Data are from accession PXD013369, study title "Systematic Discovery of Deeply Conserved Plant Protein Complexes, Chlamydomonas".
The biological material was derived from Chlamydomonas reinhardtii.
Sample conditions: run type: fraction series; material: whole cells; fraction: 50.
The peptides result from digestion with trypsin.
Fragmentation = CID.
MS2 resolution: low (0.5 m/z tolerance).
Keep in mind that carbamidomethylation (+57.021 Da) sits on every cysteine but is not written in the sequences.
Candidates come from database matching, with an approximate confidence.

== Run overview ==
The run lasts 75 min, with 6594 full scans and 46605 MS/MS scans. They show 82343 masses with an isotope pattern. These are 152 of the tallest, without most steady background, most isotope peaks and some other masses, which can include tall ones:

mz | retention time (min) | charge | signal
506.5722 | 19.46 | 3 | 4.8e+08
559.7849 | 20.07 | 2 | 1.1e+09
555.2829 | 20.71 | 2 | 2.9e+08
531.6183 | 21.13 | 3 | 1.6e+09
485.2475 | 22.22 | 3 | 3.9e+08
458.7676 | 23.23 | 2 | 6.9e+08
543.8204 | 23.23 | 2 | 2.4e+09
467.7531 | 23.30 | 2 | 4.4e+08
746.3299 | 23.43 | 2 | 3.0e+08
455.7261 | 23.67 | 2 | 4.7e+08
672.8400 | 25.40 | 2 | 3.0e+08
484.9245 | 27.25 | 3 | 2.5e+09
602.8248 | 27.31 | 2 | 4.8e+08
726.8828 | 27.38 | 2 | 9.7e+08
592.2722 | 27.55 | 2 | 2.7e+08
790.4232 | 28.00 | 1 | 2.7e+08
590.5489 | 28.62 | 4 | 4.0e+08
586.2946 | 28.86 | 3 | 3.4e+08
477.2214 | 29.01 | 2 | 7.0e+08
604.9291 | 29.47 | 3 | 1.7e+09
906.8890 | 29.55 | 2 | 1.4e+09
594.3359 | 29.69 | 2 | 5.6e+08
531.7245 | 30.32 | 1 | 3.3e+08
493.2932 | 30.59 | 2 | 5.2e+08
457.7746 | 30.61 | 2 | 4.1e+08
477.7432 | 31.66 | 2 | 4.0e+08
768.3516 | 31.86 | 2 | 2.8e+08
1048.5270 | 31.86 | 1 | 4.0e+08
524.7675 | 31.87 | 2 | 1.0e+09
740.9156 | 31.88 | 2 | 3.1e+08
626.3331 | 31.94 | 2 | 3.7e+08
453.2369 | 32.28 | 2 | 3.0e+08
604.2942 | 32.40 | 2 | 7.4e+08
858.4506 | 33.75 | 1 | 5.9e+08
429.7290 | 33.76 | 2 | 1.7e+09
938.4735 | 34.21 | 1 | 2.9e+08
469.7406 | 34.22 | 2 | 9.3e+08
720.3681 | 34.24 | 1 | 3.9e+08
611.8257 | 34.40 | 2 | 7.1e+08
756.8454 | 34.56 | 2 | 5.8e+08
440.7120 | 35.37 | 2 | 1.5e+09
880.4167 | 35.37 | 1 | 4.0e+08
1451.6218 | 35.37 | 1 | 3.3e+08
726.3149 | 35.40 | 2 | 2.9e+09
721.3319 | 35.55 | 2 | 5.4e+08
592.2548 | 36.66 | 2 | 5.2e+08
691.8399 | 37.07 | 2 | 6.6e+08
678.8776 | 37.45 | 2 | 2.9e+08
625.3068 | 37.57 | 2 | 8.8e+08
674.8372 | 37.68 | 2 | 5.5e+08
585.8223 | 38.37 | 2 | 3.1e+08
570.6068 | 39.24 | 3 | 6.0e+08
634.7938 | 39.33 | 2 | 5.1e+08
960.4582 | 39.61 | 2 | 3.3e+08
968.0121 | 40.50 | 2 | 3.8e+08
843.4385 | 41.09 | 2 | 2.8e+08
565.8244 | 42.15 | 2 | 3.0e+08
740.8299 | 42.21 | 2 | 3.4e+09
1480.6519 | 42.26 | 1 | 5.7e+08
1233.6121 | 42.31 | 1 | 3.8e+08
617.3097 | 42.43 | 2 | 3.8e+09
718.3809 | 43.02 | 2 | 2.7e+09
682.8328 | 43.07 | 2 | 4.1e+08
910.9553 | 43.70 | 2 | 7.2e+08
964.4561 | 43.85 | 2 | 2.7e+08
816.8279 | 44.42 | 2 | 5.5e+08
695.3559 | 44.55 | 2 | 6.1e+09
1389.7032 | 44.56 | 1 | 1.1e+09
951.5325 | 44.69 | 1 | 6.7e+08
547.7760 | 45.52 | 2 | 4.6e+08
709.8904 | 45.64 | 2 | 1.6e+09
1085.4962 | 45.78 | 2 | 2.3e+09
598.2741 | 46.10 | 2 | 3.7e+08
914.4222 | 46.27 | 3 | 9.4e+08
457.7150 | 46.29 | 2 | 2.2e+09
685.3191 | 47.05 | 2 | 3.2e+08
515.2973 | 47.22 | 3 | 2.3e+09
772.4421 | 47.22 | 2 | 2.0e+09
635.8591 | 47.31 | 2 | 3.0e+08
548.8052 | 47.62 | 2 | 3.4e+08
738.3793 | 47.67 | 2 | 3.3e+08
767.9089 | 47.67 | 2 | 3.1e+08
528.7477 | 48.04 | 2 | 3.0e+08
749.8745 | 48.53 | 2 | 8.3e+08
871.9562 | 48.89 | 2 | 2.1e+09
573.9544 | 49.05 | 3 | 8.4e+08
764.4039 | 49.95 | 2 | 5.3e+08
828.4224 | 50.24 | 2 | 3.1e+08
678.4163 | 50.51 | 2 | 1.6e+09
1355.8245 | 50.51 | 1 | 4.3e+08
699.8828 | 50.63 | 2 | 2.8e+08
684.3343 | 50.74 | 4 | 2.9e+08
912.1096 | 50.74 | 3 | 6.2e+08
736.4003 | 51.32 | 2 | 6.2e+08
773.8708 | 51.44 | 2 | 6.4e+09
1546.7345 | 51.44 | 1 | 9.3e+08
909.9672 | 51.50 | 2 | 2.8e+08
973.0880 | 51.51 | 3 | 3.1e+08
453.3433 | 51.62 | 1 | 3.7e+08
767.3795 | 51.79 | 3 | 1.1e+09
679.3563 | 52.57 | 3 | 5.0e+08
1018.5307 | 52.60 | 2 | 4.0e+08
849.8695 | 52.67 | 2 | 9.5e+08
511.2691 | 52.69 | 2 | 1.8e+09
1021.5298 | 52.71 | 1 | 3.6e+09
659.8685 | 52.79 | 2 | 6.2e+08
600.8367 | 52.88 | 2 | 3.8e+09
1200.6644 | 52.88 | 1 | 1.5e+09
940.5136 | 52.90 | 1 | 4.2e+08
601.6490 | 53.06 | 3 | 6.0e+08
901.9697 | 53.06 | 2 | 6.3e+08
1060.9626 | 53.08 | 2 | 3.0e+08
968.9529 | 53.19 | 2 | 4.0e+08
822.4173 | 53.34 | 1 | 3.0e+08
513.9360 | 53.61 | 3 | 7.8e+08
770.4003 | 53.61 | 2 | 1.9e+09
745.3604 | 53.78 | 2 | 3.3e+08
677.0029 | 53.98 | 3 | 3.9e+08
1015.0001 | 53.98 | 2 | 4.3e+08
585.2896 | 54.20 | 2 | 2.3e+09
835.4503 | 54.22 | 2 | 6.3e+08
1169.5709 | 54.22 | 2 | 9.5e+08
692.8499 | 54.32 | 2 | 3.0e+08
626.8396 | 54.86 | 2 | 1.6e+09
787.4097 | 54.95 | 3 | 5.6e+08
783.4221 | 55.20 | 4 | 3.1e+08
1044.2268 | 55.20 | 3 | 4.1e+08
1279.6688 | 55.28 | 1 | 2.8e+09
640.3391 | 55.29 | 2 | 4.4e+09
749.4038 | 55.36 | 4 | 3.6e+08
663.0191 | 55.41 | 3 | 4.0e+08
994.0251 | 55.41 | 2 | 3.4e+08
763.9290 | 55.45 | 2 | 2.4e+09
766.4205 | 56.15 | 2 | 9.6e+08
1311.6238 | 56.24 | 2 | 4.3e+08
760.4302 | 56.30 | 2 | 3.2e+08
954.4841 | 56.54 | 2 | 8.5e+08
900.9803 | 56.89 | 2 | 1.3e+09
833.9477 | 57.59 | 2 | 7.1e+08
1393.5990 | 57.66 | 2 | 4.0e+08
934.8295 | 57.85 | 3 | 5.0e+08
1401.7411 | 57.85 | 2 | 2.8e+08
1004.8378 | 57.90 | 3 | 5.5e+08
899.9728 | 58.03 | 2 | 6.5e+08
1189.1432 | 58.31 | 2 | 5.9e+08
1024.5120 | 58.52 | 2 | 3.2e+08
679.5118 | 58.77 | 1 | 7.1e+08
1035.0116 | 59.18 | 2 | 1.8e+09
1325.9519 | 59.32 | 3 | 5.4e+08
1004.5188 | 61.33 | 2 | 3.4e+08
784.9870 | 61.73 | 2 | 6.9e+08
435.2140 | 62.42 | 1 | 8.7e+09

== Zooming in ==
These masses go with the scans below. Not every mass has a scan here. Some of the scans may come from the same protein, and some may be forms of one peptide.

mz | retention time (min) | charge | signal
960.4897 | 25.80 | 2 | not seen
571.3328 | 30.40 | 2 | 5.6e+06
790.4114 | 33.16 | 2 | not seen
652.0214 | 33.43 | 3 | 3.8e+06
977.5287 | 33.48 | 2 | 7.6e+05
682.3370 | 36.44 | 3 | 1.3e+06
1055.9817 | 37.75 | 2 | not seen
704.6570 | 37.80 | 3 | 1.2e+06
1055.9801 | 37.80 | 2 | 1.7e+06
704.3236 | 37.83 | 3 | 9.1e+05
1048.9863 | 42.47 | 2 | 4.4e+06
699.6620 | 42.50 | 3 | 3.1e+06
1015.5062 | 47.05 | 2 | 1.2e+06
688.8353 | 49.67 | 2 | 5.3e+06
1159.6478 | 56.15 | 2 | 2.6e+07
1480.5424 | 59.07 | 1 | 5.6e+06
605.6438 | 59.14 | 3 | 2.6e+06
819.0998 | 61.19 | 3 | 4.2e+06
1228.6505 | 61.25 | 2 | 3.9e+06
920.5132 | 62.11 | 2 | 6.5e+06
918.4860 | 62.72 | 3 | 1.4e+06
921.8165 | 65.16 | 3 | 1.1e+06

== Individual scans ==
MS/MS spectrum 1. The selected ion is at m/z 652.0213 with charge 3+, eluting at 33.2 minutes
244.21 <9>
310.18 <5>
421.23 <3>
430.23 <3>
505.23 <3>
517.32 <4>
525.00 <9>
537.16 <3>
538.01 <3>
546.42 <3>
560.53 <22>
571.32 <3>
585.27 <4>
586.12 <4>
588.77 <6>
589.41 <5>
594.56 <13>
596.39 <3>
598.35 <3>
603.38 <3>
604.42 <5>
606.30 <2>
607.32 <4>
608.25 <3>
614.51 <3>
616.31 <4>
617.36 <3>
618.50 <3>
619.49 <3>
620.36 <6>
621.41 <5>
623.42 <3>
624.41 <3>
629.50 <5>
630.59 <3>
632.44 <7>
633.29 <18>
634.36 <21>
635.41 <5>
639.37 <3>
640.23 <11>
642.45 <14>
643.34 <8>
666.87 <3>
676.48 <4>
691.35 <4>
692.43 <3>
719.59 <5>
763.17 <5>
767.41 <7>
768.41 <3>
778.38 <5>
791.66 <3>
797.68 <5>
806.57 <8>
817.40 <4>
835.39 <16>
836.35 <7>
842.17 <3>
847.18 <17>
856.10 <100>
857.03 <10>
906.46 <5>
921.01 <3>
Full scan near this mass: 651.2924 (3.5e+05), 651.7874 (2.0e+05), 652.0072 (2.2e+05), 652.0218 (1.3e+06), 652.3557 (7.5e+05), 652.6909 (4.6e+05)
Marked peaks:
| m/z | ion |
|---|---|
| 244.21 | y2 |
| 430.23 | y4 |
| 517.32 | y5 |
| 604.42 | y6 |
| 691.35 | y7 |
| 778.38 | y8 |
| 835.39 | y9 |
| 906.46 | y10 |
| 594.56 | y13++ |
| 571.32 | b5 |
| 767.41 | b7 |
| 525.00 | b10++ |
| 560.53 | b11++ |
| 856.10 | b18++ |
| 817.40 | y9-H2O |
| 847.18 | b18-H2O++ |
| 768.41 | b7 iso1 |
| 836.35 | y9 iso1 |
Leading candidate: VDKVEPVPALAGSSSSSVPK
Match confidence: 99%
Lower-ranked matches: none found

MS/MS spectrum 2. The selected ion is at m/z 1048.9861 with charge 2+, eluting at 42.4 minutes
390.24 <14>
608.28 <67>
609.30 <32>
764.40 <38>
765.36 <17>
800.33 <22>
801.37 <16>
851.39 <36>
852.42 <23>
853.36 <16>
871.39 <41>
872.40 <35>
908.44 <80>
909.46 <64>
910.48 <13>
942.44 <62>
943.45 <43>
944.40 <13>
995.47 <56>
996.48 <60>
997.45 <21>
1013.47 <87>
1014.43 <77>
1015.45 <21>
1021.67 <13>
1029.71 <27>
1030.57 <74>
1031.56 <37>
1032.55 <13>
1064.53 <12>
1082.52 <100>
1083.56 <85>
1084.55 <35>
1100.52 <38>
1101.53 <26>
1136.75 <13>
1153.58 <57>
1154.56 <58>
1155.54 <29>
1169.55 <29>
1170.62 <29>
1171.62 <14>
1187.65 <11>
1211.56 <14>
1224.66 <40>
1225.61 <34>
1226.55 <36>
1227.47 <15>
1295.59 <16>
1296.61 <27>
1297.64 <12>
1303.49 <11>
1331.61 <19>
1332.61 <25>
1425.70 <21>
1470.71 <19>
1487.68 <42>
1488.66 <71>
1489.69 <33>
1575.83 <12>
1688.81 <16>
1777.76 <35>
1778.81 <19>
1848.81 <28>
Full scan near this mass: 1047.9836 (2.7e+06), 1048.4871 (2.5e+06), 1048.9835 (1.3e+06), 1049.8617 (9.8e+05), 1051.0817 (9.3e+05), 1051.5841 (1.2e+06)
Marked peaks:
| m/z | ion |
|---|---|
| 390.24 | y4 |
| 608.28 | y6 |
| 764.40 | y8 |
| 851.39 | y9 |
| 908.44 | y10 |
| 995.47 | y11 |
| 1082.52 | y12 |
| 1153.58 | y13 |
| 1224.66 | y14 |
| 1295.59 | y15 |
| 800.33 | b9 |
| 871.39 | b10 |
| 942.44 | b11 |
| 1013.47 | b12 |
| 1100.52 | b13 |
| 1187.65 | b14 |
| 1331.61 | b16 |
| 1487.68 | b18 |
| 1064.53 | y12-H2O |
| 1169.55 | b14-H2O |
| 1226.55 | b15-H2O |
| 609.30 | y6 iso1 |
| 765.36 | y8 iso1 |
| 852.42 | y9 iso1 |
| 943.45 | b11 iso1 |
| 1083.56 | y12 iso1 |
| 1101.53 | b13 iso1 |
| 1225.61 | y14 iso1 |
| 1227.47 | b15-H2O iso1 |
Leading candidate: AADAAEAAEAAASSGSGVSMAATK via the M+2 peak
Match confidence: 90%
Lower-ranked matches: none found

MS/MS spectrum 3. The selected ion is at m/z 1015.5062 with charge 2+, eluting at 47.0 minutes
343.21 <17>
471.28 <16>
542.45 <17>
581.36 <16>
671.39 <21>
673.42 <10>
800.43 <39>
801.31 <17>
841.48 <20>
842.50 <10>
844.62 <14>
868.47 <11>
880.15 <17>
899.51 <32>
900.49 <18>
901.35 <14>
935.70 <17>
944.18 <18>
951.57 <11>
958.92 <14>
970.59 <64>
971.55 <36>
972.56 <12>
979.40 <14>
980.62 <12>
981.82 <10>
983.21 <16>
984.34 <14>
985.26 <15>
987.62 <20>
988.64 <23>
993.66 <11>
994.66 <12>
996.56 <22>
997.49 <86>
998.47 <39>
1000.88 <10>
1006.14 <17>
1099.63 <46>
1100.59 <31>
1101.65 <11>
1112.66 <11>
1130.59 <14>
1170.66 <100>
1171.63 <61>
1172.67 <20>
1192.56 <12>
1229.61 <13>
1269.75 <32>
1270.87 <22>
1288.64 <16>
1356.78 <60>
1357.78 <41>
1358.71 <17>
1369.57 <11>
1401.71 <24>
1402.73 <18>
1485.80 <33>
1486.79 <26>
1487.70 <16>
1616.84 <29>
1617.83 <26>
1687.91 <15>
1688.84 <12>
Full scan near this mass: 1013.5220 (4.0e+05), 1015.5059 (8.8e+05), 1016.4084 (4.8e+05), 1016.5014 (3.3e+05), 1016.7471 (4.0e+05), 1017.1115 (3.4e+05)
Marked peaks:
| m/z | ion |
|---|---|
| 343.21 | y3 |
| 471.28 | y4 |
| 542.45 | y5 |
| 671.39 | y6 |
| 800.43 | y7 |
| 899.51 | y8 |
| 970.59 | y9 |
| 1099.63 | y10 |
| 1170.66 | y11 |
| 1269.75 | y12 |
| 1356.78 | y13 |
| 1485.80 | y14 |
| 1616.84 | y15 |
| 1687.91 | y16 |
| 844.62 | y16++ |
| 880.15 | y17++ |
| 944.18 | y18++ |
| 673.42 | b7 |
| 1130.59 | b12 |
| 1229.61 | b13 |
| 1358.71 | b14 |
| 841.48 | b9-H2O |
| 1006.14 | parent-H2O++ |
| 801.31 | y7 iso1 |
| 900.49 | y8 iso1 |
| 971.55 | y9 iso1 |
| 1100.59 | y10 iso1 |
| 1171.63 | y11 iso1 |
| 1270.87 | y12 iso1 |
| 1357.78 | y13 iso1 |
| 1486.79 | y14 iso1 |
| 1617.83 | y15 iso1 |
| 1688.84 | y16 iso1 |
Leading candidate: AAQAAMESVAEAVEEAKPAR via the M+1 peak
Match confidence: 99%
Lower-ranked matches: none found

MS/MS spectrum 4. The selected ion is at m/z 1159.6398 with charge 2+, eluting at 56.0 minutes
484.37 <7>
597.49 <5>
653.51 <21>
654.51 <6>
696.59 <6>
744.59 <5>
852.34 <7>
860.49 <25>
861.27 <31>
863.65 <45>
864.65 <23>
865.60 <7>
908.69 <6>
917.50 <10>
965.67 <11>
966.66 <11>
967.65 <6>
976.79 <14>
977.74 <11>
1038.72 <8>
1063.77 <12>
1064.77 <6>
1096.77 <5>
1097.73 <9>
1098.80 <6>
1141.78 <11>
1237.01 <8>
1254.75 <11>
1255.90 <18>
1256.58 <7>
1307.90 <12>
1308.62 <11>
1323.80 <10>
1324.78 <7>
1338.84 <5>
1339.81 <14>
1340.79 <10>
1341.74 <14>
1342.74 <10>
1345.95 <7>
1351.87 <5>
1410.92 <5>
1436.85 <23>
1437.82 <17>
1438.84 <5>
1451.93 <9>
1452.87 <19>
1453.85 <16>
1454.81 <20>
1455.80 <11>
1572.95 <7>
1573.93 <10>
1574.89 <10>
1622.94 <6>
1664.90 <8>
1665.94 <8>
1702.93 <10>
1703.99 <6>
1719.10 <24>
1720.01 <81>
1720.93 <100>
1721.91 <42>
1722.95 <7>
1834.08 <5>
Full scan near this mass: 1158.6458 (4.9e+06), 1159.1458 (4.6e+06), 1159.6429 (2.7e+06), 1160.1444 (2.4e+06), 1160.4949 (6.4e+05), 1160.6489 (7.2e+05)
Marked peaks:
| m/z | ion |
|---|---|
| 653.51 | y7 |
| 863.65 | y9 |
| 976.79 | y10 |
| 1063.77 | y11 |
| 1141.78 | b12 |
| 1254.75 | b13 |
| 1341.74 | b14 |
| 1454.81 | b15 |
| 1664.90 | b17 |
| 1323.80 | b14-H2O |
| 1436.85 | b15-H2O |
| 654.51 | y7 iso1 |
| 864.65 | y9 iso1 |
| 977.74 | y10 iso1 |
| 1064.77 | y11 iso1 |
| 1342.74 | b14 iso1 |
| 1437.82 | b15-H2O iso1 |
| 1455.80 | b15 iso1 |
| 1665.94 | b17 iso1 |
Leading candidate: AAAIAAIEADDELSLPLPPVAAAK via the M+1 peak
Match confidence: 60%
Lower-ranked matches: none of these (40%)

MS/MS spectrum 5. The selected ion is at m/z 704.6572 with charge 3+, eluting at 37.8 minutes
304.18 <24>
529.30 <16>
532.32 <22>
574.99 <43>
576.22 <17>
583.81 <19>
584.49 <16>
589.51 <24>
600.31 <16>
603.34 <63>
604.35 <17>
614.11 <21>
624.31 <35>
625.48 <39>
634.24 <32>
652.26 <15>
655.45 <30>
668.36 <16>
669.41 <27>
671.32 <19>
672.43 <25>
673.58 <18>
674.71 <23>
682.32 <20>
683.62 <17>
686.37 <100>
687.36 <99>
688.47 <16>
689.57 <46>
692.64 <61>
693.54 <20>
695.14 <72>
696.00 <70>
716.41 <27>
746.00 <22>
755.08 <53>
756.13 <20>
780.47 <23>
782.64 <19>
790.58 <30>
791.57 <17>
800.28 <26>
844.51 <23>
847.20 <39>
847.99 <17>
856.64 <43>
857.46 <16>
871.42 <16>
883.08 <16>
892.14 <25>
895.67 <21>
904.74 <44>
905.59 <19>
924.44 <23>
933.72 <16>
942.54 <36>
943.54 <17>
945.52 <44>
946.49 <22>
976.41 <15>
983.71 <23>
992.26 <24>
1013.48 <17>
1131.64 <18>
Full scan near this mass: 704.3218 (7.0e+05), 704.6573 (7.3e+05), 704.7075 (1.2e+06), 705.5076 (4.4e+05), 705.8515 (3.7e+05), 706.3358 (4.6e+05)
Marked peaks:
| m/z | ion |
|---|---|
| 624.31 | y6 |
| 780.47 | y8 |
| 924.44 | y10 |
| 856.64 | y19++ |
| 892.14 | y20++ |
| 529.30 | b6 |
| 600.31 | b7 |
| 671.32 | b8 |
| 800.28 | b9 |
| 871.42 | b10 |
| 942.54 | b11 |
| 1013.48 | b12 |
| 695.14 | b17++ |
| 943.54 | b11 iso1 |
Leading candidate: AADAAEAAEAAASSGSGVSM[+15.9949]AATK via the M+1 peak
Match confidence: 99%
Lower-ranked matches: none found

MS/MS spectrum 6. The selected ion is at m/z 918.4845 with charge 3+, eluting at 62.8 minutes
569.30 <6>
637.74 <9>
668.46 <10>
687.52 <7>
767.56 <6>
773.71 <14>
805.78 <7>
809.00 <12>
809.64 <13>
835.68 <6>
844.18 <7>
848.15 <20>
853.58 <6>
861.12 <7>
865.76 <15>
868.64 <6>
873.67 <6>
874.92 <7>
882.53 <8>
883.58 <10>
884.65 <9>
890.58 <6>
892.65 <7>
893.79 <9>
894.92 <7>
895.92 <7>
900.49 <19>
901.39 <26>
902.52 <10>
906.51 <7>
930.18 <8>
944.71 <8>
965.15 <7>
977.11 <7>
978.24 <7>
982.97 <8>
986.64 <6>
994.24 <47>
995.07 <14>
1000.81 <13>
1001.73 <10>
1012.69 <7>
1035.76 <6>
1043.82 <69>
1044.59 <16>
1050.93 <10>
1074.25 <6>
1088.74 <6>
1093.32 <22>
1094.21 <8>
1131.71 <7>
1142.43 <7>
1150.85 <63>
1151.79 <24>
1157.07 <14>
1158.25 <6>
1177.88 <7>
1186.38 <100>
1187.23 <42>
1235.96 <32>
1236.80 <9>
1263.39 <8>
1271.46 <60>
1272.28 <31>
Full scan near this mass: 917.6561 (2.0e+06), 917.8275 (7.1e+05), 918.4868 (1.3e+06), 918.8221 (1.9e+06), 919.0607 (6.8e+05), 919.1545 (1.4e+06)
Marked peaks:
| m/z | ion |
|---|---|
| 1088.74 | y11 |
| 637.74 | y13++ |
| 687.52 | y14++ |
| 773.71 | y16++ |
| 809.00 | y17++ |
| 865.76 | y18++ |
| 994.24 | y20++ |
| 1043.82 | y21++ |
| 1093.32 | y22++ |
| 1150.85 | y23++ |
| 1186.38 | y24++ |
| 1235.96 | y25++ |
| 1271.46 | y26++ |
| 848.15 | y26+++ |
| 569.30 | b6 |
| 668.46 | b7 |
Leading candidate: LVAVADVVEQLATAVADRAEAAADGATR
Match confidence: 99%
Lower-ranked matches: none found

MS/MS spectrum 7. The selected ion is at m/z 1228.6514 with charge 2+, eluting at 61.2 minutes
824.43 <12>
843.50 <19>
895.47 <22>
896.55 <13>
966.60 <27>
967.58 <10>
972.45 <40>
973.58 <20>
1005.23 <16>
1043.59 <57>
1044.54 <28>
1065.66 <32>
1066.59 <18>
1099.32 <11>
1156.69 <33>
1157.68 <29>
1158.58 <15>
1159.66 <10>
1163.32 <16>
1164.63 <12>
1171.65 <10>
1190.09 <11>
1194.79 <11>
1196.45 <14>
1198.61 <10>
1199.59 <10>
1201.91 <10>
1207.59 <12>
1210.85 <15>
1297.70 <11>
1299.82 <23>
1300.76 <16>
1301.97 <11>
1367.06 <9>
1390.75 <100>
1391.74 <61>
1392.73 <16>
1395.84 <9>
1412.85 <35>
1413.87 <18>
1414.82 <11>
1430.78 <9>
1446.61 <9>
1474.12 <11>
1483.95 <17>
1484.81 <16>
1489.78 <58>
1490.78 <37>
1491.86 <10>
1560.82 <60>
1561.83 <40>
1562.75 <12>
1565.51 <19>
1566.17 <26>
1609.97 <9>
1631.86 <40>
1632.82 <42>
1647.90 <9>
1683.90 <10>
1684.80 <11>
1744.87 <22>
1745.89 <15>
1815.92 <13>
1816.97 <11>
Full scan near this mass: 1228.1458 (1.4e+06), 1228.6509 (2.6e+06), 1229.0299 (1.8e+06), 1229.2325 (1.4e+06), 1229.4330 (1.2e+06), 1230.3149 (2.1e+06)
Marked peaks:
| m/z | ion |
|---|---|
| 843.50 | y8 |
| 972.45 | y9 |
| 1043.59 | y10 |
| 1156.69 | y11 |
| 1390.75 | y13 |
| 1489.78 | y14 |
| 1560.82 | y15 |
| 1631.86 | y16 |
| 1744.87 | y17 |
| 1815.92 | y18 |
| 824.43 | b9 |
| 895.47 | b10 |
| 966.60 | b11 |
| 1065.66 | b12 |
| 1299.82 | b14 |
| 1412.85 | b15 |
| 1483.95 | b16 |
| 1683.90 | b18 |
| 1395.84 | b15-NH3 |
| 896.55 | b10 iso1 |
| 967.58 | b11 iso1 |
| 973.58 | y9 iso1 |
| 1044.54 | y10 iso1 |
| 1066.59 | b12 iso1 |
| 1157.68 | y11 iso1 |
| 1300.76 | b14 iso1 |
| 1391.74 | y13 iso1 |
| 1413.87 | b15 iso1 |
| 1484.81 | b16 iso1 |
| 1490.78 | y14 iso1 |
| 1561.83 | y15 iso1 |
| 1632.82 | y16 iso1 |
| 1684.80 | b18 iso1 |
| 1745.89 | y17 iso1 |
| 1816.97 | y18 iso1 |
Leading candidate: AAAGLQQALAAVYALAEAQEAEPAK via the M+1 peak
Match confidence: 90%
Lower-ranked matches: none found

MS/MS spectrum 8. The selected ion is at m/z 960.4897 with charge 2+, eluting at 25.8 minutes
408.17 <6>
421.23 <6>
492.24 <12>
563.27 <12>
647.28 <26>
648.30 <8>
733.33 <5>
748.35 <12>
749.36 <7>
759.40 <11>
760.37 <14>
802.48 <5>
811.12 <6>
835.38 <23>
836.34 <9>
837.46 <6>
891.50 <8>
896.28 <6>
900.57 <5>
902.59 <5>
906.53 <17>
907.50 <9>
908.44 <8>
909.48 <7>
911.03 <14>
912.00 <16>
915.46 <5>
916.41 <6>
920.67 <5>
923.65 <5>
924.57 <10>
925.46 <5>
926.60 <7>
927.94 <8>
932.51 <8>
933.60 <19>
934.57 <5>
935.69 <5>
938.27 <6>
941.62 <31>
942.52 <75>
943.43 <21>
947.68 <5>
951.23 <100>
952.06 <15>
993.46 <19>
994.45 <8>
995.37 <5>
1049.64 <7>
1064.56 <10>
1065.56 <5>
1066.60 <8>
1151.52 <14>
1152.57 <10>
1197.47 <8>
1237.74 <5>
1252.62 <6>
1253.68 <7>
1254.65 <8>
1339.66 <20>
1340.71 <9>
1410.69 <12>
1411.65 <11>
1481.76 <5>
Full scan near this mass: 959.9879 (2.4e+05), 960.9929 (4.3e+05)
Marked peaks:
| m/z | ion |
|---|---|
| 408.17 | y4 |
| 647.28 | y7 |
| 748.35 | y8 |
| 835.38 | y9 |
| 906.53 | y10 |
| 993.46 | y11 |
| 1064.56 | y12 |
| 1151.52 | y13 |
| 1252.62 | y14 |
| 1339.66 | y15 |
| 1410.69 | y16 |
| 1481.76 | y17 |
| 926.60 | b10 |
| 421.23 | b4-NH3 |
| 492.24 | b5-NH3 |
| 563.27 | b6-NH3 |
| 1066.60 | b12-H2O |
| 1254.65 | b14-H2O |
| 951.23 | parent-H2O++ |
| 648.30 | y7 iso1 |
| 749.36 | y8 iso1 |
| 836.34 | y9 iso1 |
| 907.50 | y10 iso1 |
| 994.45 | y11 iso1 |
| 1065.56 | y12 iso1 |
| 1152.57 | y13 iso1 |
| 1340.71 | y15 iso1 |
| 1411.65 | y16 iso1 |
Leading candidate: QPVLAASTSASASTPAASSSK via the M+1 peak
Match confidence: 99%
Lower-ranked matches: none found

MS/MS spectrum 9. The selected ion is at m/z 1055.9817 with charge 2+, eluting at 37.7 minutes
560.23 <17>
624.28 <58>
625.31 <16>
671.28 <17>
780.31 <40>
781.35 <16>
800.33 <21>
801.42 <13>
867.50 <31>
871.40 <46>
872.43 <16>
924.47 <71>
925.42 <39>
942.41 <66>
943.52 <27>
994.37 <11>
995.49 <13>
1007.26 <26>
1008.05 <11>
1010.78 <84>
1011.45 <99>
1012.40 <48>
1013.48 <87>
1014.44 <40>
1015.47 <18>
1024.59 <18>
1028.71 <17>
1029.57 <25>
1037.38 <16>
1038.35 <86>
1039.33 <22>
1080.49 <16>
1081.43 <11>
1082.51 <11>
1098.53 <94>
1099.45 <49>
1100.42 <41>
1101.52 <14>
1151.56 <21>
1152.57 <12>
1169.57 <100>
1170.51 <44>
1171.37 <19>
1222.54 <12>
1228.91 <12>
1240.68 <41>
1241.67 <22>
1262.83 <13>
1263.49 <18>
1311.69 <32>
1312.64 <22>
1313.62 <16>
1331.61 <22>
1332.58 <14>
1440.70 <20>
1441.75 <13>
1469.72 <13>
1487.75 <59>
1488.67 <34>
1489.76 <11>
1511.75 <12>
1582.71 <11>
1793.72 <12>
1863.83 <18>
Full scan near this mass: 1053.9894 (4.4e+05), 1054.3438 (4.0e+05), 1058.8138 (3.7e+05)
Marked peaks:
| m/z | ion |
|---|---|
| 624.28 | y6 |
| 780.31 | y8 |
| 867.50 | y9 |
| 924.47 | y10 |
| 1011.45 | y11 |
| 1098.53 | y12 |
| 1169.57 | y13 |
| 1240.68 | y14 |
| 1311.69 | y15 |
| 1440.70 | y16 |
| 1511.75 | y17 |
| 1582.71 | y18 |
| 671.28 | b8 |
| 800.33 | b9 |
| 871.40 | b10 |
| 942.41 | b11 |
| 1013.48 | b12 |
| 1331.61 | b16 |
| 1487.75 | b18 |
| 1863.83 | b22 |
| 1080.49 | y12-H2O |
| 1151.56 | y13-H2O |
| 1222.54 | y14-H2O |
| 995.49 | b12-H2O |
| 1082.51 | b13-H2O |
| 1469.72 | b18-H2O |
| 625.31 | y6 iso1 |
| 781.35 | y8 iso1 |
| 801.42 | b9 iso1 |
| 872.43 | b10 iso1 |
| 925.42 | y10 iso1 |
| 943.52 | b11 iso1 |
| 1012.40 | y11 iso1 |
| 1014.44 | b12 iso1 |
| 1081.43 | y12-H2O iso1 |
| 1099.45 | y12 iso1 |
| 1170.51 | y13 iso1 |
| 1241.67 | y14 iso1 |
| 1312.64 | y15 iso1 |
| 1332.58 | b16 iso1 |
| 1441.75 | y16 iso1 |
| 1488.67 | b18 iso1 |
Leading candidate: AADAAEAAEAAASSGSGVSM[+15.9949]AATK
Match confidence: 99%
Lower-ranked matches: none found

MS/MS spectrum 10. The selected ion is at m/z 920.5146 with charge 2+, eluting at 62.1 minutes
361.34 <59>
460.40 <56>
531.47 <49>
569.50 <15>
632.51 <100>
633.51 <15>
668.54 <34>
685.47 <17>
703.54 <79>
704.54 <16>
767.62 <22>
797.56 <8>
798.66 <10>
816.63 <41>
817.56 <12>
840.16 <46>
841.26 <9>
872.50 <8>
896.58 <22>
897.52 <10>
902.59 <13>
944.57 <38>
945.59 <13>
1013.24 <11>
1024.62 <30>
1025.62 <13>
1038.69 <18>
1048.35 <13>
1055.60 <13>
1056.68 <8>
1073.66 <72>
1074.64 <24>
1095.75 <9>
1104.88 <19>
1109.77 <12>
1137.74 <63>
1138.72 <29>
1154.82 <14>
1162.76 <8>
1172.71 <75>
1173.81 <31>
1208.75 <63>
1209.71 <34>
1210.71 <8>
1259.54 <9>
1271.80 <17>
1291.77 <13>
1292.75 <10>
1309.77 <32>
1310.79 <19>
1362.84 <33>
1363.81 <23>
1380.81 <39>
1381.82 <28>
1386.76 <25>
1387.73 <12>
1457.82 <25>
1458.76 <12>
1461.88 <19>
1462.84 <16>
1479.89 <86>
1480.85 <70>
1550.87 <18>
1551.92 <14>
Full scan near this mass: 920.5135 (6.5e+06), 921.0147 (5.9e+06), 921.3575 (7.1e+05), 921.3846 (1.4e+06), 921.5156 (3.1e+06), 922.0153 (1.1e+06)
Marked peaks:
| m/z | ion |
|---|---|
| 361.34 | y3 |
| 460.40 | y4 |
| 531.47 | y5 |
| 632.51 | y6 |
| 703.54 | y7 |
| 816.63 | y8 |
| 944.57 | y9 |
| 1073.66 | y10 |
| 1172.71 | y11 |
| 1271.80 | y12 |
| 1386.76 | y13 |
| 1457.82 | y14 |
| 569.50 | b6 |
| 668.54 | b7 |
| 767.62 | b8 |
| 896.58 | b9 |
| 1024.62 | b10 |
| 1137.74 | b11 |
| 1208.75 | b12 |
| 1309.77 | b13 |
| 1380.81 | b14 |
| 1479.89 | b15 |
| 1550.87 | b16 |
| 685.47 | y7-H2O |
| 1055.60 | y10-H2O |
| 1291.77 | b13-H2O |
| 1362.84 | b14-H2O |
| 1461.88 | b15-H2O |
| 1109.77 | a11 |
| 633.51 | y6 iso1 |
| 704.54 | y7 iso1 |
| 817.56 | y8 iso1 |
| 897.52 | b9 iso1 |
| 945.59 | y9 iso1 |
| 1025.62 | b10 iso1 |
| 1074.64 | y10 iso1 |
| 1138.72 | b11 iso1 |
| 1173.81 | y11 iso1 |
| 1209.71 | b12 iso1 |
| 1310.79 | b13 iso1 |
| 1381.82 | b14 iso1 |
| 1387.73 | y13 iso1 |
| 1458.76 | y14 iso1 |
| 1462.84 | b15-H2O iso1 |
| 1480.85 | b15 iso1 |
| 1551.92 | b16 iso1 |
Leading candidate: LVAVADVVEQLATAVADR
Match confidence: 99%
Lower-ranked matches: none found

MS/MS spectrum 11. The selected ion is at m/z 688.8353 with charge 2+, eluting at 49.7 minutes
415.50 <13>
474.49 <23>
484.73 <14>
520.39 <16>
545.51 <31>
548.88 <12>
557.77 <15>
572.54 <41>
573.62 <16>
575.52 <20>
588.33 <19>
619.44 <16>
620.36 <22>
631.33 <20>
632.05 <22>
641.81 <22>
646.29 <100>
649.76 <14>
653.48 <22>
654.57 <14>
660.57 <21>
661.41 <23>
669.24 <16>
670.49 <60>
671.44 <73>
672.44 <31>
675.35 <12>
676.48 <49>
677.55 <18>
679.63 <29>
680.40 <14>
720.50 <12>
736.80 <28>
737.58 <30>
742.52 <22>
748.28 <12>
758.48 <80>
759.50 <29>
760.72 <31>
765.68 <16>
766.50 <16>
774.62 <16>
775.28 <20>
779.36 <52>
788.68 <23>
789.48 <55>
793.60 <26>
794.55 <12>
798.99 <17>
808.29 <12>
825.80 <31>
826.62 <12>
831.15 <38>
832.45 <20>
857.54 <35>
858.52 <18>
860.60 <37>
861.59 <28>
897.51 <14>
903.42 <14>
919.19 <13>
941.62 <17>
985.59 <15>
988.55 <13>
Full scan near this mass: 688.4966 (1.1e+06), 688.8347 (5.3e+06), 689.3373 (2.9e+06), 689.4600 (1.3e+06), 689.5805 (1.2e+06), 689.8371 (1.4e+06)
Marked peaks:
| m/z | ion |
|---|---|
| 474.49 | y4 |
| 545.51 | y5 |
| 676.48 | y6 |
| 789.48 | y7 |
| 860.60 | y8 |
| 988.55 | y9 |
| 588.33 | b6 |
| 832.45 | b8 |
| 903.42 | b9 |
| 677.55 | y6 iso1 |
Leading candidate: MAADQALMAELGR
Match confidence: 90%
Lower-ranked matches: none found

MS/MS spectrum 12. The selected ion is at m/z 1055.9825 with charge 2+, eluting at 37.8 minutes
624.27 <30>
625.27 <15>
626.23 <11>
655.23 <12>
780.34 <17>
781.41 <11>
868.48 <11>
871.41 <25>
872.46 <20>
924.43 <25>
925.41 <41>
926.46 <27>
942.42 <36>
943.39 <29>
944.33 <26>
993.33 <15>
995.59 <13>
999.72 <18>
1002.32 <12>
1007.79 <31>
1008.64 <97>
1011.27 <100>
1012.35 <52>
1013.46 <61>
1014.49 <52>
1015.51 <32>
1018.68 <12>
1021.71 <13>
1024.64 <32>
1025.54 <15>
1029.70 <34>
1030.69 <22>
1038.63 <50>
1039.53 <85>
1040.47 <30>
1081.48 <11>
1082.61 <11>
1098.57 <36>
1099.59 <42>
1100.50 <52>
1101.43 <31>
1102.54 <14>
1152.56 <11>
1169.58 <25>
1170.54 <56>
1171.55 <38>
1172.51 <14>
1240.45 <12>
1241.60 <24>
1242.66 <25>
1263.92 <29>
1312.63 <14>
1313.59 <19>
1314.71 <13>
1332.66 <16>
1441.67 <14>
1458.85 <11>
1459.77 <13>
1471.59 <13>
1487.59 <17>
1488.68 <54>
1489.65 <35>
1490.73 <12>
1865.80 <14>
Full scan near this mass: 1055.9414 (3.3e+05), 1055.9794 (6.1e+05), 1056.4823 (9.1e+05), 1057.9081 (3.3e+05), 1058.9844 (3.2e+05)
Same precursor as scan 9 and at about the same time. Shared peaks include that scan's b11, b12, b18, y6, y8, y12, y13 and y14.
Marked peaks:
| m/z | ion |
|---|---|
| 624.27 | y6 |
| 780.34 | y8 |
| 1098.57 | y12 |
| 1169.58 | y13 |
| 1240.45 | y14 |
| 871.41 | b10 |
| 942.42 | b11 |
| 1013.46 | b12 |
| 1100.50 | b13 |
| 1487.59 | b18 |
| 1081.48 | y12-NH3 |
| 1152.56 | y13-NH3 |
| 1313.59 | b16-H2O |
| 924.43 | y10 or b11-H2O |
| 625.27 | y6 iso1 |
| 781.41 | y8 iso1 |
| 1101.43 | b13 iso1 |
| 1314.71 | b16-H2O iso1 |
Leading candidate: AADAAEAAEAAASSGSGVSM[+15.9949]AATK
Match confidence: 90%
Lower-ranked matches: none found

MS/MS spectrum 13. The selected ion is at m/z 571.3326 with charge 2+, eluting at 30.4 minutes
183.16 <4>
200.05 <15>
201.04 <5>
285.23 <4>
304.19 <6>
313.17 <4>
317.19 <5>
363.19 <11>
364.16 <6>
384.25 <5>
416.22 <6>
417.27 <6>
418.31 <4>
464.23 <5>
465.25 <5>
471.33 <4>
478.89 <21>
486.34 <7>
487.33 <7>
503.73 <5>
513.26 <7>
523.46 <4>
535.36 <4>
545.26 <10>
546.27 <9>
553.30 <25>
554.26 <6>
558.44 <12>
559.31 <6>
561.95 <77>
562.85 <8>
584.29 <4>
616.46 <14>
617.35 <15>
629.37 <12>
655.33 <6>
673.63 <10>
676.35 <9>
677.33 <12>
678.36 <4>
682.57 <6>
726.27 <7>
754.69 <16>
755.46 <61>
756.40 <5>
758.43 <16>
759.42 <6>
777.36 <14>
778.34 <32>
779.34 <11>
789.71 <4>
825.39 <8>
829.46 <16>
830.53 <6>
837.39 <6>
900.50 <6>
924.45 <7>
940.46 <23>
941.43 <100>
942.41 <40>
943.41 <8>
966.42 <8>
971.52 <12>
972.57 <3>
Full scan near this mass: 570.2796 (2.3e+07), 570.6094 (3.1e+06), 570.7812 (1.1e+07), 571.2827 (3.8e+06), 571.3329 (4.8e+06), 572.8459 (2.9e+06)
Marked peaks:
| m/z | ion |
|---|---|
| 317.19 | y3 |
| 416.22 | y4 |
| 487.33 | y5 |
| 558.44 | y6 |
| 629.37 | y7 |
| 758.43 | y8 |
| 829.46 | y9 |
| 900.50 | y10 |
| 971.52 | y11 |
| 486.34 | y11++ |
| 313.17 | b4 |
| 384.25 | b5 |
| 513.26 | b6 |
| 584.29 | b7 |
| 655.33 | b8 |
| 726.27 | b9 |
| 825.39 | b10 |
| 924.45 | b11 |
| 200.05 | y2-H2O |
| 285.23 | a4 |
| 561.95 | parent-H2O++ |
| 559.31 | y6 iso1 |
| 759.42 | y8 iso1 |
| 830.53 | y9 iso1 |
| 972.57 | y11 iso1 |
Leading candidate: VAAAAEAAAVVAK
Match confidence: 99%
Lower-ranked matches: none found

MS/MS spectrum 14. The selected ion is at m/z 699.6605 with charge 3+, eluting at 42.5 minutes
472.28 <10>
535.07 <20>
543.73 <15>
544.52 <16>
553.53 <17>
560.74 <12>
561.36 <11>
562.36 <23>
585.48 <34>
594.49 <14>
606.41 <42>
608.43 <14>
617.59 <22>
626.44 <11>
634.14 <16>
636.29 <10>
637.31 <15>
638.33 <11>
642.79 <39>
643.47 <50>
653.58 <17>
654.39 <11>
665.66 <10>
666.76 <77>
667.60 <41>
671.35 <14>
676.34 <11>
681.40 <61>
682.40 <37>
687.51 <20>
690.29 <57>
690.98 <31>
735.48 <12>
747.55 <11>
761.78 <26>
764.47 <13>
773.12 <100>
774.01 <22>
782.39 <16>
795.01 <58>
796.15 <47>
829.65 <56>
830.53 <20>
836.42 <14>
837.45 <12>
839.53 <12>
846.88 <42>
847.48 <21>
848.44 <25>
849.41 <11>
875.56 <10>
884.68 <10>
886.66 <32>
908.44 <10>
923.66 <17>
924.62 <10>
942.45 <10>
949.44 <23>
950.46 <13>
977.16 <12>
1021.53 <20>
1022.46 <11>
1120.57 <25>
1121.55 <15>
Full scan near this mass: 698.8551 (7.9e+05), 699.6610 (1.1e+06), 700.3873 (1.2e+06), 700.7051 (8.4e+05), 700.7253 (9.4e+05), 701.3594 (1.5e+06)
Marked peaks:
| m/z | ion |
|---|---|
| 608.43 | y6 |
| 764.47 | y8 |
| 908.44 | y10 |
| 848.44 | y19++ |
| 977.16 | y22++ |
| 671.35 | b8 |
| 942.45 | b11 |
| 594.49 | b14++ |
| 666.76 | b16++ |
| 782.39 | b9-H2O |
| 585.48 | b14-H2O++ |
Leading candidate: AADAAEAAEAAASSGSGVSMAATK via the M+2 peak
Match confidence: 70%
Lower-ranked matches: none of these (30%)

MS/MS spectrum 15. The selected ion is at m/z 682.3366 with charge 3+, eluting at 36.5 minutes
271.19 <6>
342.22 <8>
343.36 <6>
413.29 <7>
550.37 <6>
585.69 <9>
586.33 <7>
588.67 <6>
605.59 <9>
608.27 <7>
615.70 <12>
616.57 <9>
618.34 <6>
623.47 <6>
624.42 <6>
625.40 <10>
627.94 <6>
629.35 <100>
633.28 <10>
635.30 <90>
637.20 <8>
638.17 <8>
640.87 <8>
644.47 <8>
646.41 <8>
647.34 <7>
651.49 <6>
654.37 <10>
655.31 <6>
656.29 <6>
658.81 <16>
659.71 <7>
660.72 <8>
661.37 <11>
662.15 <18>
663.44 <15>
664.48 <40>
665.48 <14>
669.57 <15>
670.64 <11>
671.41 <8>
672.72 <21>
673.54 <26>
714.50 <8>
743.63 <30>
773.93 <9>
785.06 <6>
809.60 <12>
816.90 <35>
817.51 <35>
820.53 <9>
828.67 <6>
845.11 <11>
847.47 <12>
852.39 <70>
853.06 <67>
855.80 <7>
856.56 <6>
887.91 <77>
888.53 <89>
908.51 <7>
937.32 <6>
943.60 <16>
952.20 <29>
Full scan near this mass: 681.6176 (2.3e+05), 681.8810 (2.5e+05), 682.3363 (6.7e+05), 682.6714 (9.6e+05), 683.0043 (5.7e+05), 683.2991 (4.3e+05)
Marked peaks:
| m/z | ion |
|---|---|
| 550.37 | y10++ |
| 585.69 | y11++ |
| 816.90 | y15++ |
| 887.91 | y17++ |
| 952.20 | y18++ |
| 658.81 | y19+++ |
| 271.19 | b3 |
| 342.22 | b4 |
| 413.29 | b5 |
| 623.47 | b13++ |
| 654.37 | y6-NH3 |
| 635.30 | y12++ or y18+++ |
| 743.63 | y14++ or b15-H2O++ |
| 852.39 | y16++ or b17++ |
Leading candidate: AAQAAM[+15.9949]ESVAEAVEEAKPAR
Match confidence: 99%
Lower-ranked matches: none found

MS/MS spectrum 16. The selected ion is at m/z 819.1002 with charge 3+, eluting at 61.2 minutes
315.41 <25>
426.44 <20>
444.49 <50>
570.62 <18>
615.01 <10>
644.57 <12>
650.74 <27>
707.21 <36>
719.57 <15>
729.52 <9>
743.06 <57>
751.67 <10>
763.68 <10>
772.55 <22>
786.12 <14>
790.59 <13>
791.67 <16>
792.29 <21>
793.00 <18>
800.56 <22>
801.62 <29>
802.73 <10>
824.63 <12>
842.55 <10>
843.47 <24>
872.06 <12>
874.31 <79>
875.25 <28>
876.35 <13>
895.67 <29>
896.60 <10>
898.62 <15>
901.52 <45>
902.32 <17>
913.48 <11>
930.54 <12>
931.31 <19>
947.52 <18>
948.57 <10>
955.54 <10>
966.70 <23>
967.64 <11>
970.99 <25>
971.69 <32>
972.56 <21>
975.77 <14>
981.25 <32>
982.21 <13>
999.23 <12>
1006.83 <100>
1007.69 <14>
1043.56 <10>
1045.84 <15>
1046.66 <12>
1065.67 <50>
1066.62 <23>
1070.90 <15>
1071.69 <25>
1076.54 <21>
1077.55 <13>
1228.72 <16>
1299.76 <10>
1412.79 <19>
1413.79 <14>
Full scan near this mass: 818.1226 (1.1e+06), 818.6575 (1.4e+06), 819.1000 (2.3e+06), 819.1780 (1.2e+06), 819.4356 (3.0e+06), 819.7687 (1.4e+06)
Marked peaks:
| m/z | ion |
|---|---|
| 315.41 | y3 |
| 444.49 | y4 |
| 644.57 | y6 |
| 772.55 | y7 |
| 843.47 | y8 |
| 1043.56 | y10 |
| 824.63 | b9 |
| 895.67 | b10 |
| 966.70 | b11 |
| 1065.67 | b12 |
| 1228.72 | b13 |
| 1299.76 | b14 |
| 650.74 | b14++ |
| 1412.79 | b15 |
| 707.21 | b15++ |
| 842.55 | b18++ |
| 1006.83 | b21++ |
| 426.44 | y4-H2O |
| 955.54 | y9-NH3 |
| 896.60 | b10 iso1 |
| 967.64 | b11 iso1 |
| 1066.62 | b12 iso1 |
| 1413.79 | b15 iso1 |
Leading candidate: AAAGLQQALAAVYALAEAQEAEPAK
Match confidence: 99%
Lower-ranked matches: none found

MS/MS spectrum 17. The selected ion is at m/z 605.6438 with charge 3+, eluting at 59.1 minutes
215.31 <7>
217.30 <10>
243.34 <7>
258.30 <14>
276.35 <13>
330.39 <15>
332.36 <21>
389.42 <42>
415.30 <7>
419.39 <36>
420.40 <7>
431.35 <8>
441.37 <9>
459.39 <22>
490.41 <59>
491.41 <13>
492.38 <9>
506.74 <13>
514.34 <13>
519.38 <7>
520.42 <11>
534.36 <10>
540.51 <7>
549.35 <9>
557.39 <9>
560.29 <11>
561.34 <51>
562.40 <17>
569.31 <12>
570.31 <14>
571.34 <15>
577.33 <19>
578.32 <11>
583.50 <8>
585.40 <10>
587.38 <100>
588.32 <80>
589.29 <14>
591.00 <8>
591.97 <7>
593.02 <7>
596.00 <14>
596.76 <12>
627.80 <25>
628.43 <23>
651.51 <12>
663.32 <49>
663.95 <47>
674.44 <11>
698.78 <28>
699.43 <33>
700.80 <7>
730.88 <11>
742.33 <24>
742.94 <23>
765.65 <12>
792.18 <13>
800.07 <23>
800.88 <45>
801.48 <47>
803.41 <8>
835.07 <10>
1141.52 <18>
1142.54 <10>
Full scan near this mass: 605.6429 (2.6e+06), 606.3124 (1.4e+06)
Marked peaks:
| m/z | ion |
|---|---|
| 332.36 | y3 |
| 419.39 | y4 |
| 490.41 | y5 |
| 561.34 | y6 |
| 674.44 | y7 |
| 803.41 | y8 |
| 651.51 | y13++ |
| 700.80 | y14++ |
| 765.65 | y15++ |
| 800.88 | y16++ |
| 215.31 | b2 |
| 415.30 | b4 |
| 514.34 | b5 |
| 585.40 | b6 |
| 506.74 | b10++ |
| 1141.52 | b11 |
| 571.34 | b11++ |
| 627.80 | b12++ |
| 663.32 | b13++ |
| 835.07 | b17++ |
| 792.18 | y16-H2O++ |
| 258.30 | a3 |
| 557.39 | a6 |
| 420.40 | y4 iso1 |
| 491.41 | y5 iso1 |
| 562.40 | y6 iso1 |
| 1142.54 | b11 iso1 |
Leading candidate: DVAEVAQEVAELAASNAK
Match confidence: 99%
Lower-ranked matches: none found

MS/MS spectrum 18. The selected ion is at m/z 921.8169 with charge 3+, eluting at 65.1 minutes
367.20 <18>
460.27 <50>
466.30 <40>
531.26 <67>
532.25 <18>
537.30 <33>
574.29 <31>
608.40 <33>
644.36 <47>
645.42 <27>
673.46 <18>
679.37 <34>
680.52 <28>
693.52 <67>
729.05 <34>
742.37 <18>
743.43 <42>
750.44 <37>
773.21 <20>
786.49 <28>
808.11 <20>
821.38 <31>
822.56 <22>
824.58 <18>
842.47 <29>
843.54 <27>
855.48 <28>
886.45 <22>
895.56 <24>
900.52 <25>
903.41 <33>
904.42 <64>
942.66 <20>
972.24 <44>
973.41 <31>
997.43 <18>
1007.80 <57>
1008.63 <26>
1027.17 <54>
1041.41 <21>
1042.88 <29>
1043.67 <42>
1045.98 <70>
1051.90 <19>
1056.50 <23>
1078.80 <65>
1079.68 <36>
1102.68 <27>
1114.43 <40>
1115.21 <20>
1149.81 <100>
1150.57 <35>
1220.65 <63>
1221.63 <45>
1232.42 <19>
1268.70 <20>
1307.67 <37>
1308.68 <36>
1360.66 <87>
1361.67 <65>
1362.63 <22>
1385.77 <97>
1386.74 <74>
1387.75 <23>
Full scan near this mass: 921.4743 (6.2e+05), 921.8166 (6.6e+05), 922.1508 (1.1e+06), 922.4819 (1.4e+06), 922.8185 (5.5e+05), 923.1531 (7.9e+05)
Marked peaks:
| m/z | ion |
|---|---|
| 460.27 | y4 |
| 531.26 | y5 |
| 644.36 | y6 |
| 743.43 | y7 |
| 842.47 | y8 |
| 1102.68 | y10 |
| 1385.77 | y13 |
| 693.52 | y13++ |
| 729.05 | y14++ |
| 808.11 | y16++ |
| 972.24 | y19++ |
| 1007.80 | y20++ |
| 1042.88 | y21++ |
| 1078.80 | y22++ |
| 1114.43 | y23++ |
| 1149.81 | y24++ |
| 367.20 | b4 |
| 466.30 | b5 |
| 537.30 | b6 |
| 608.40 | b7 |
| 679.37 | b8 |
| 750.44 | b9 |
| 821.38 | b10 |
| 1220.65 | b14 |
| 1307.67 | b15 |
| 824.58 | y8-H2O |
| 532.25 | y5 iso1 |
| 1221.63 | b14 iso1 |
| 1308.68 | b15 iso1 |
| 1386.74 | y13 iso1 |
Leading candidate: [-17.0265]-QALAVAAAAAQEAASAPSVEMVVLADVAR
Match confidence: 99%
Lower-ranked matches: none found

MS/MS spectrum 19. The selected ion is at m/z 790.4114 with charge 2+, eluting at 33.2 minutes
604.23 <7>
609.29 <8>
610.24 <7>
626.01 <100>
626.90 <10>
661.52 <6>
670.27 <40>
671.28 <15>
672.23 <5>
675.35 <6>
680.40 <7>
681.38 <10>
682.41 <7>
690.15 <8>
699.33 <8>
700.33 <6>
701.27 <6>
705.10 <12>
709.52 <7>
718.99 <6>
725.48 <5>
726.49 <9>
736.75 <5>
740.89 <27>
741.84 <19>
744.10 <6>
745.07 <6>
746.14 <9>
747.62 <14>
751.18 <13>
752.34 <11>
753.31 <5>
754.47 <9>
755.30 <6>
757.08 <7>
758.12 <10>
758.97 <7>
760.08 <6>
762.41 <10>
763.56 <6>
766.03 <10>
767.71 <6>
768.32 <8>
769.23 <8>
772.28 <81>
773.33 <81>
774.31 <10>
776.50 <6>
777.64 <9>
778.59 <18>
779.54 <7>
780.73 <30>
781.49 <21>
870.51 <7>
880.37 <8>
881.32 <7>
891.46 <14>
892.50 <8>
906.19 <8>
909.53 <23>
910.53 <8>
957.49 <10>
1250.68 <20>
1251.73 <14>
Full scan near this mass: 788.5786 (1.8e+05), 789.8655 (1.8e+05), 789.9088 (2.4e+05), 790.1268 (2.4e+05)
Marked peaks:
| m/z | ion |
|---|---|
| 670.27 | y6 |
| 870.51 | y8 |
| 957.49 | y9 |
| 1250.68 | y12 |
| 626.01 | y12++ |
| 661.52 | y13++ |
| 705.10 | y14++ |
| 709.52 | b8 |
| 909.53 | b10 |
| 604.23 | b7-H2O |
| 891.46 | b10-H2O |
| 671.28 | y6 iso1 |
| 892.50 | b10-H2O iso1 |
| 910.53 | b10 iso1 |
| 1251.73 | y12 iso1 |
Leading candidate: VASAPPVSSLPPADDR via the M+1 peak
Match confidence: 90%
Lower-ranked matches: none found

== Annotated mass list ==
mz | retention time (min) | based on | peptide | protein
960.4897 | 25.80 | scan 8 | QPVLAASTSASASTPAASSSK via the M+1 peak | Methyl-accepting transducer domain-containing protein (A0A2K3DK43)
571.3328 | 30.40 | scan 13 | VAAAAEAAAVVAK | Methyl-accepting transducer domain-containing protein (A0A2K3DK43)
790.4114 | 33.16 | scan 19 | VASAPPVSSLPPADDR via the M+1 peak | Methyl-accepting transducer domain-containing protein (A0A2K3DK43)
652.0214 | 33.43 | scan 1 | VDKVEPVPALAGSSSSSVPK | Methyl-accepting transducer domain-containing protein (A0A2K3DK43)
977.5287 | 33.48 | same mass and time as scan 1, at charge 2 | VDKVEPVPALAGSSSSSVPK | Methyl-accepting transducer domain-containing protein (A0A2K3DK43)
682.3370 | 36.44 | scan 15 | AAQAAM[+15.9949]ESVAEAVEEAKPAR | Methyl-accepting transducer domain-containing protein (A0A2K3DK43)
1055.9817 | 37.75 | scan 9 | AADAAEAAEAAASSGSGVSM[+15.9949]AATK | Methyl-accepting transducer domain-containing protein (A0A2K3DK43)
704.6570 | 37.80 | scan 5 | AADAAEAAEAAASSGSGVSM[+15.9949]AATK via the M+1 peak | Methyl-accepting transducer domain-containing protein (A0A2K3DK43)
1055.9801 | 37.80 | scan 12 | AADAAEAAEAAASSGSGVSM[+15.9949]AATK | Methyl-accepting transducer domain-containing protein (A0A2K3DK43)
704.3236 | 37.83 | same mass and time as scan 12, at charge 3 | AADAAEAAEAAASSGSGVSM[+15.9949]AATK | Methyl-accepting transducer domain-containing protein (A0A2K3DK43)
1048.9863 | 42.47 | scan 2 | AADAAEAAEAAASSGSGVSMAATK via the M+2 peak | Methyl-accepting transducer domain-containing protein (A0A2K3DK43)
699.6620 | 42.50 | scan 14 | AADAAEAAEAAASSGSGVSMAATK via the M+2 peak (uncertain) | Methyl-accepting transducer domain-containing protein (A0A2K3DK43), if the peptide is right
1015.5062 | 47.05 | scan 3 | AAQAAMESVAEAVEEAKPAR via the M+1 peak | Methyl-accepting transducer domain-containing protein (A0A2K3DK43)
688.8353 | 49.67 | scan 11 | MAADQALMAELGR | Methyl-accepting transducer domain-containing protein (A0A2K3DK43)
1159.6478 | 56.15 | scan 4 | AAAIAAIEADDELSLPLPPVAAAK via the M+1 peak (uncertain) | Methyl-accepting transducer domain-containing protein (A0A2K3DK43), if the peptide is right
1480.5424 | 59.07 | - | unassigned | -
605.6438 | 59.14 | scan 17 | DVAEVAQEVAELAASNAK | Methyl-accepting transducer domain-containing protein (A0A2K3DK43)
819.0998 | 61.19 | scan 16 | AAAGLQQALAAVYALAEAQEAEPAK | Methyl-accepting transducer domain-containing protein (A0A2K3DK43)
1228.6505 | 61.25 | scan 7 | AAAGLQQALAAVYALAEAQEAEPAK via the M+1 peak | Methyl-accepting transducer domain-containing protein (A0A2K3DK43)
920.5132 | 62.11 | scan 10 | LVAVADVVEQLATAVADR | Methyl-accepting transducer domain-containing protein (A0A2K3DK43)
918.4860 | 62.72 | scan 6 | LVAVADVVEQLATAVADRAEAAADGATR | Methyl-accepting transducer domain-containing protein (A0A2K3DK43)
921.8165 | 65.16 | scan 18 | [-17.0265]-QALAVAAAAAQEAASAPSVEMVVLADVAR | Methyl-accepting transducer domain-containing protein (A0A2K3DK43)

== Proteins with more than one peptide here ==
- Scans 1, 2, 3, 5, 6, 7, 8, 9, 10, 11, 12, 13, 15, 16, 17, 18 and 19: 12 peptides of Methyl-accepting transducer domain-containing protein (CHLRE_07g334900v5, A0A2K3DK43). These scans cover residues 118-133, 163-175, 467-491, 591-603, 673-791, 879-898 and 1216-1236 of its 1320 residues. Scans 4 and 14 may belong here too.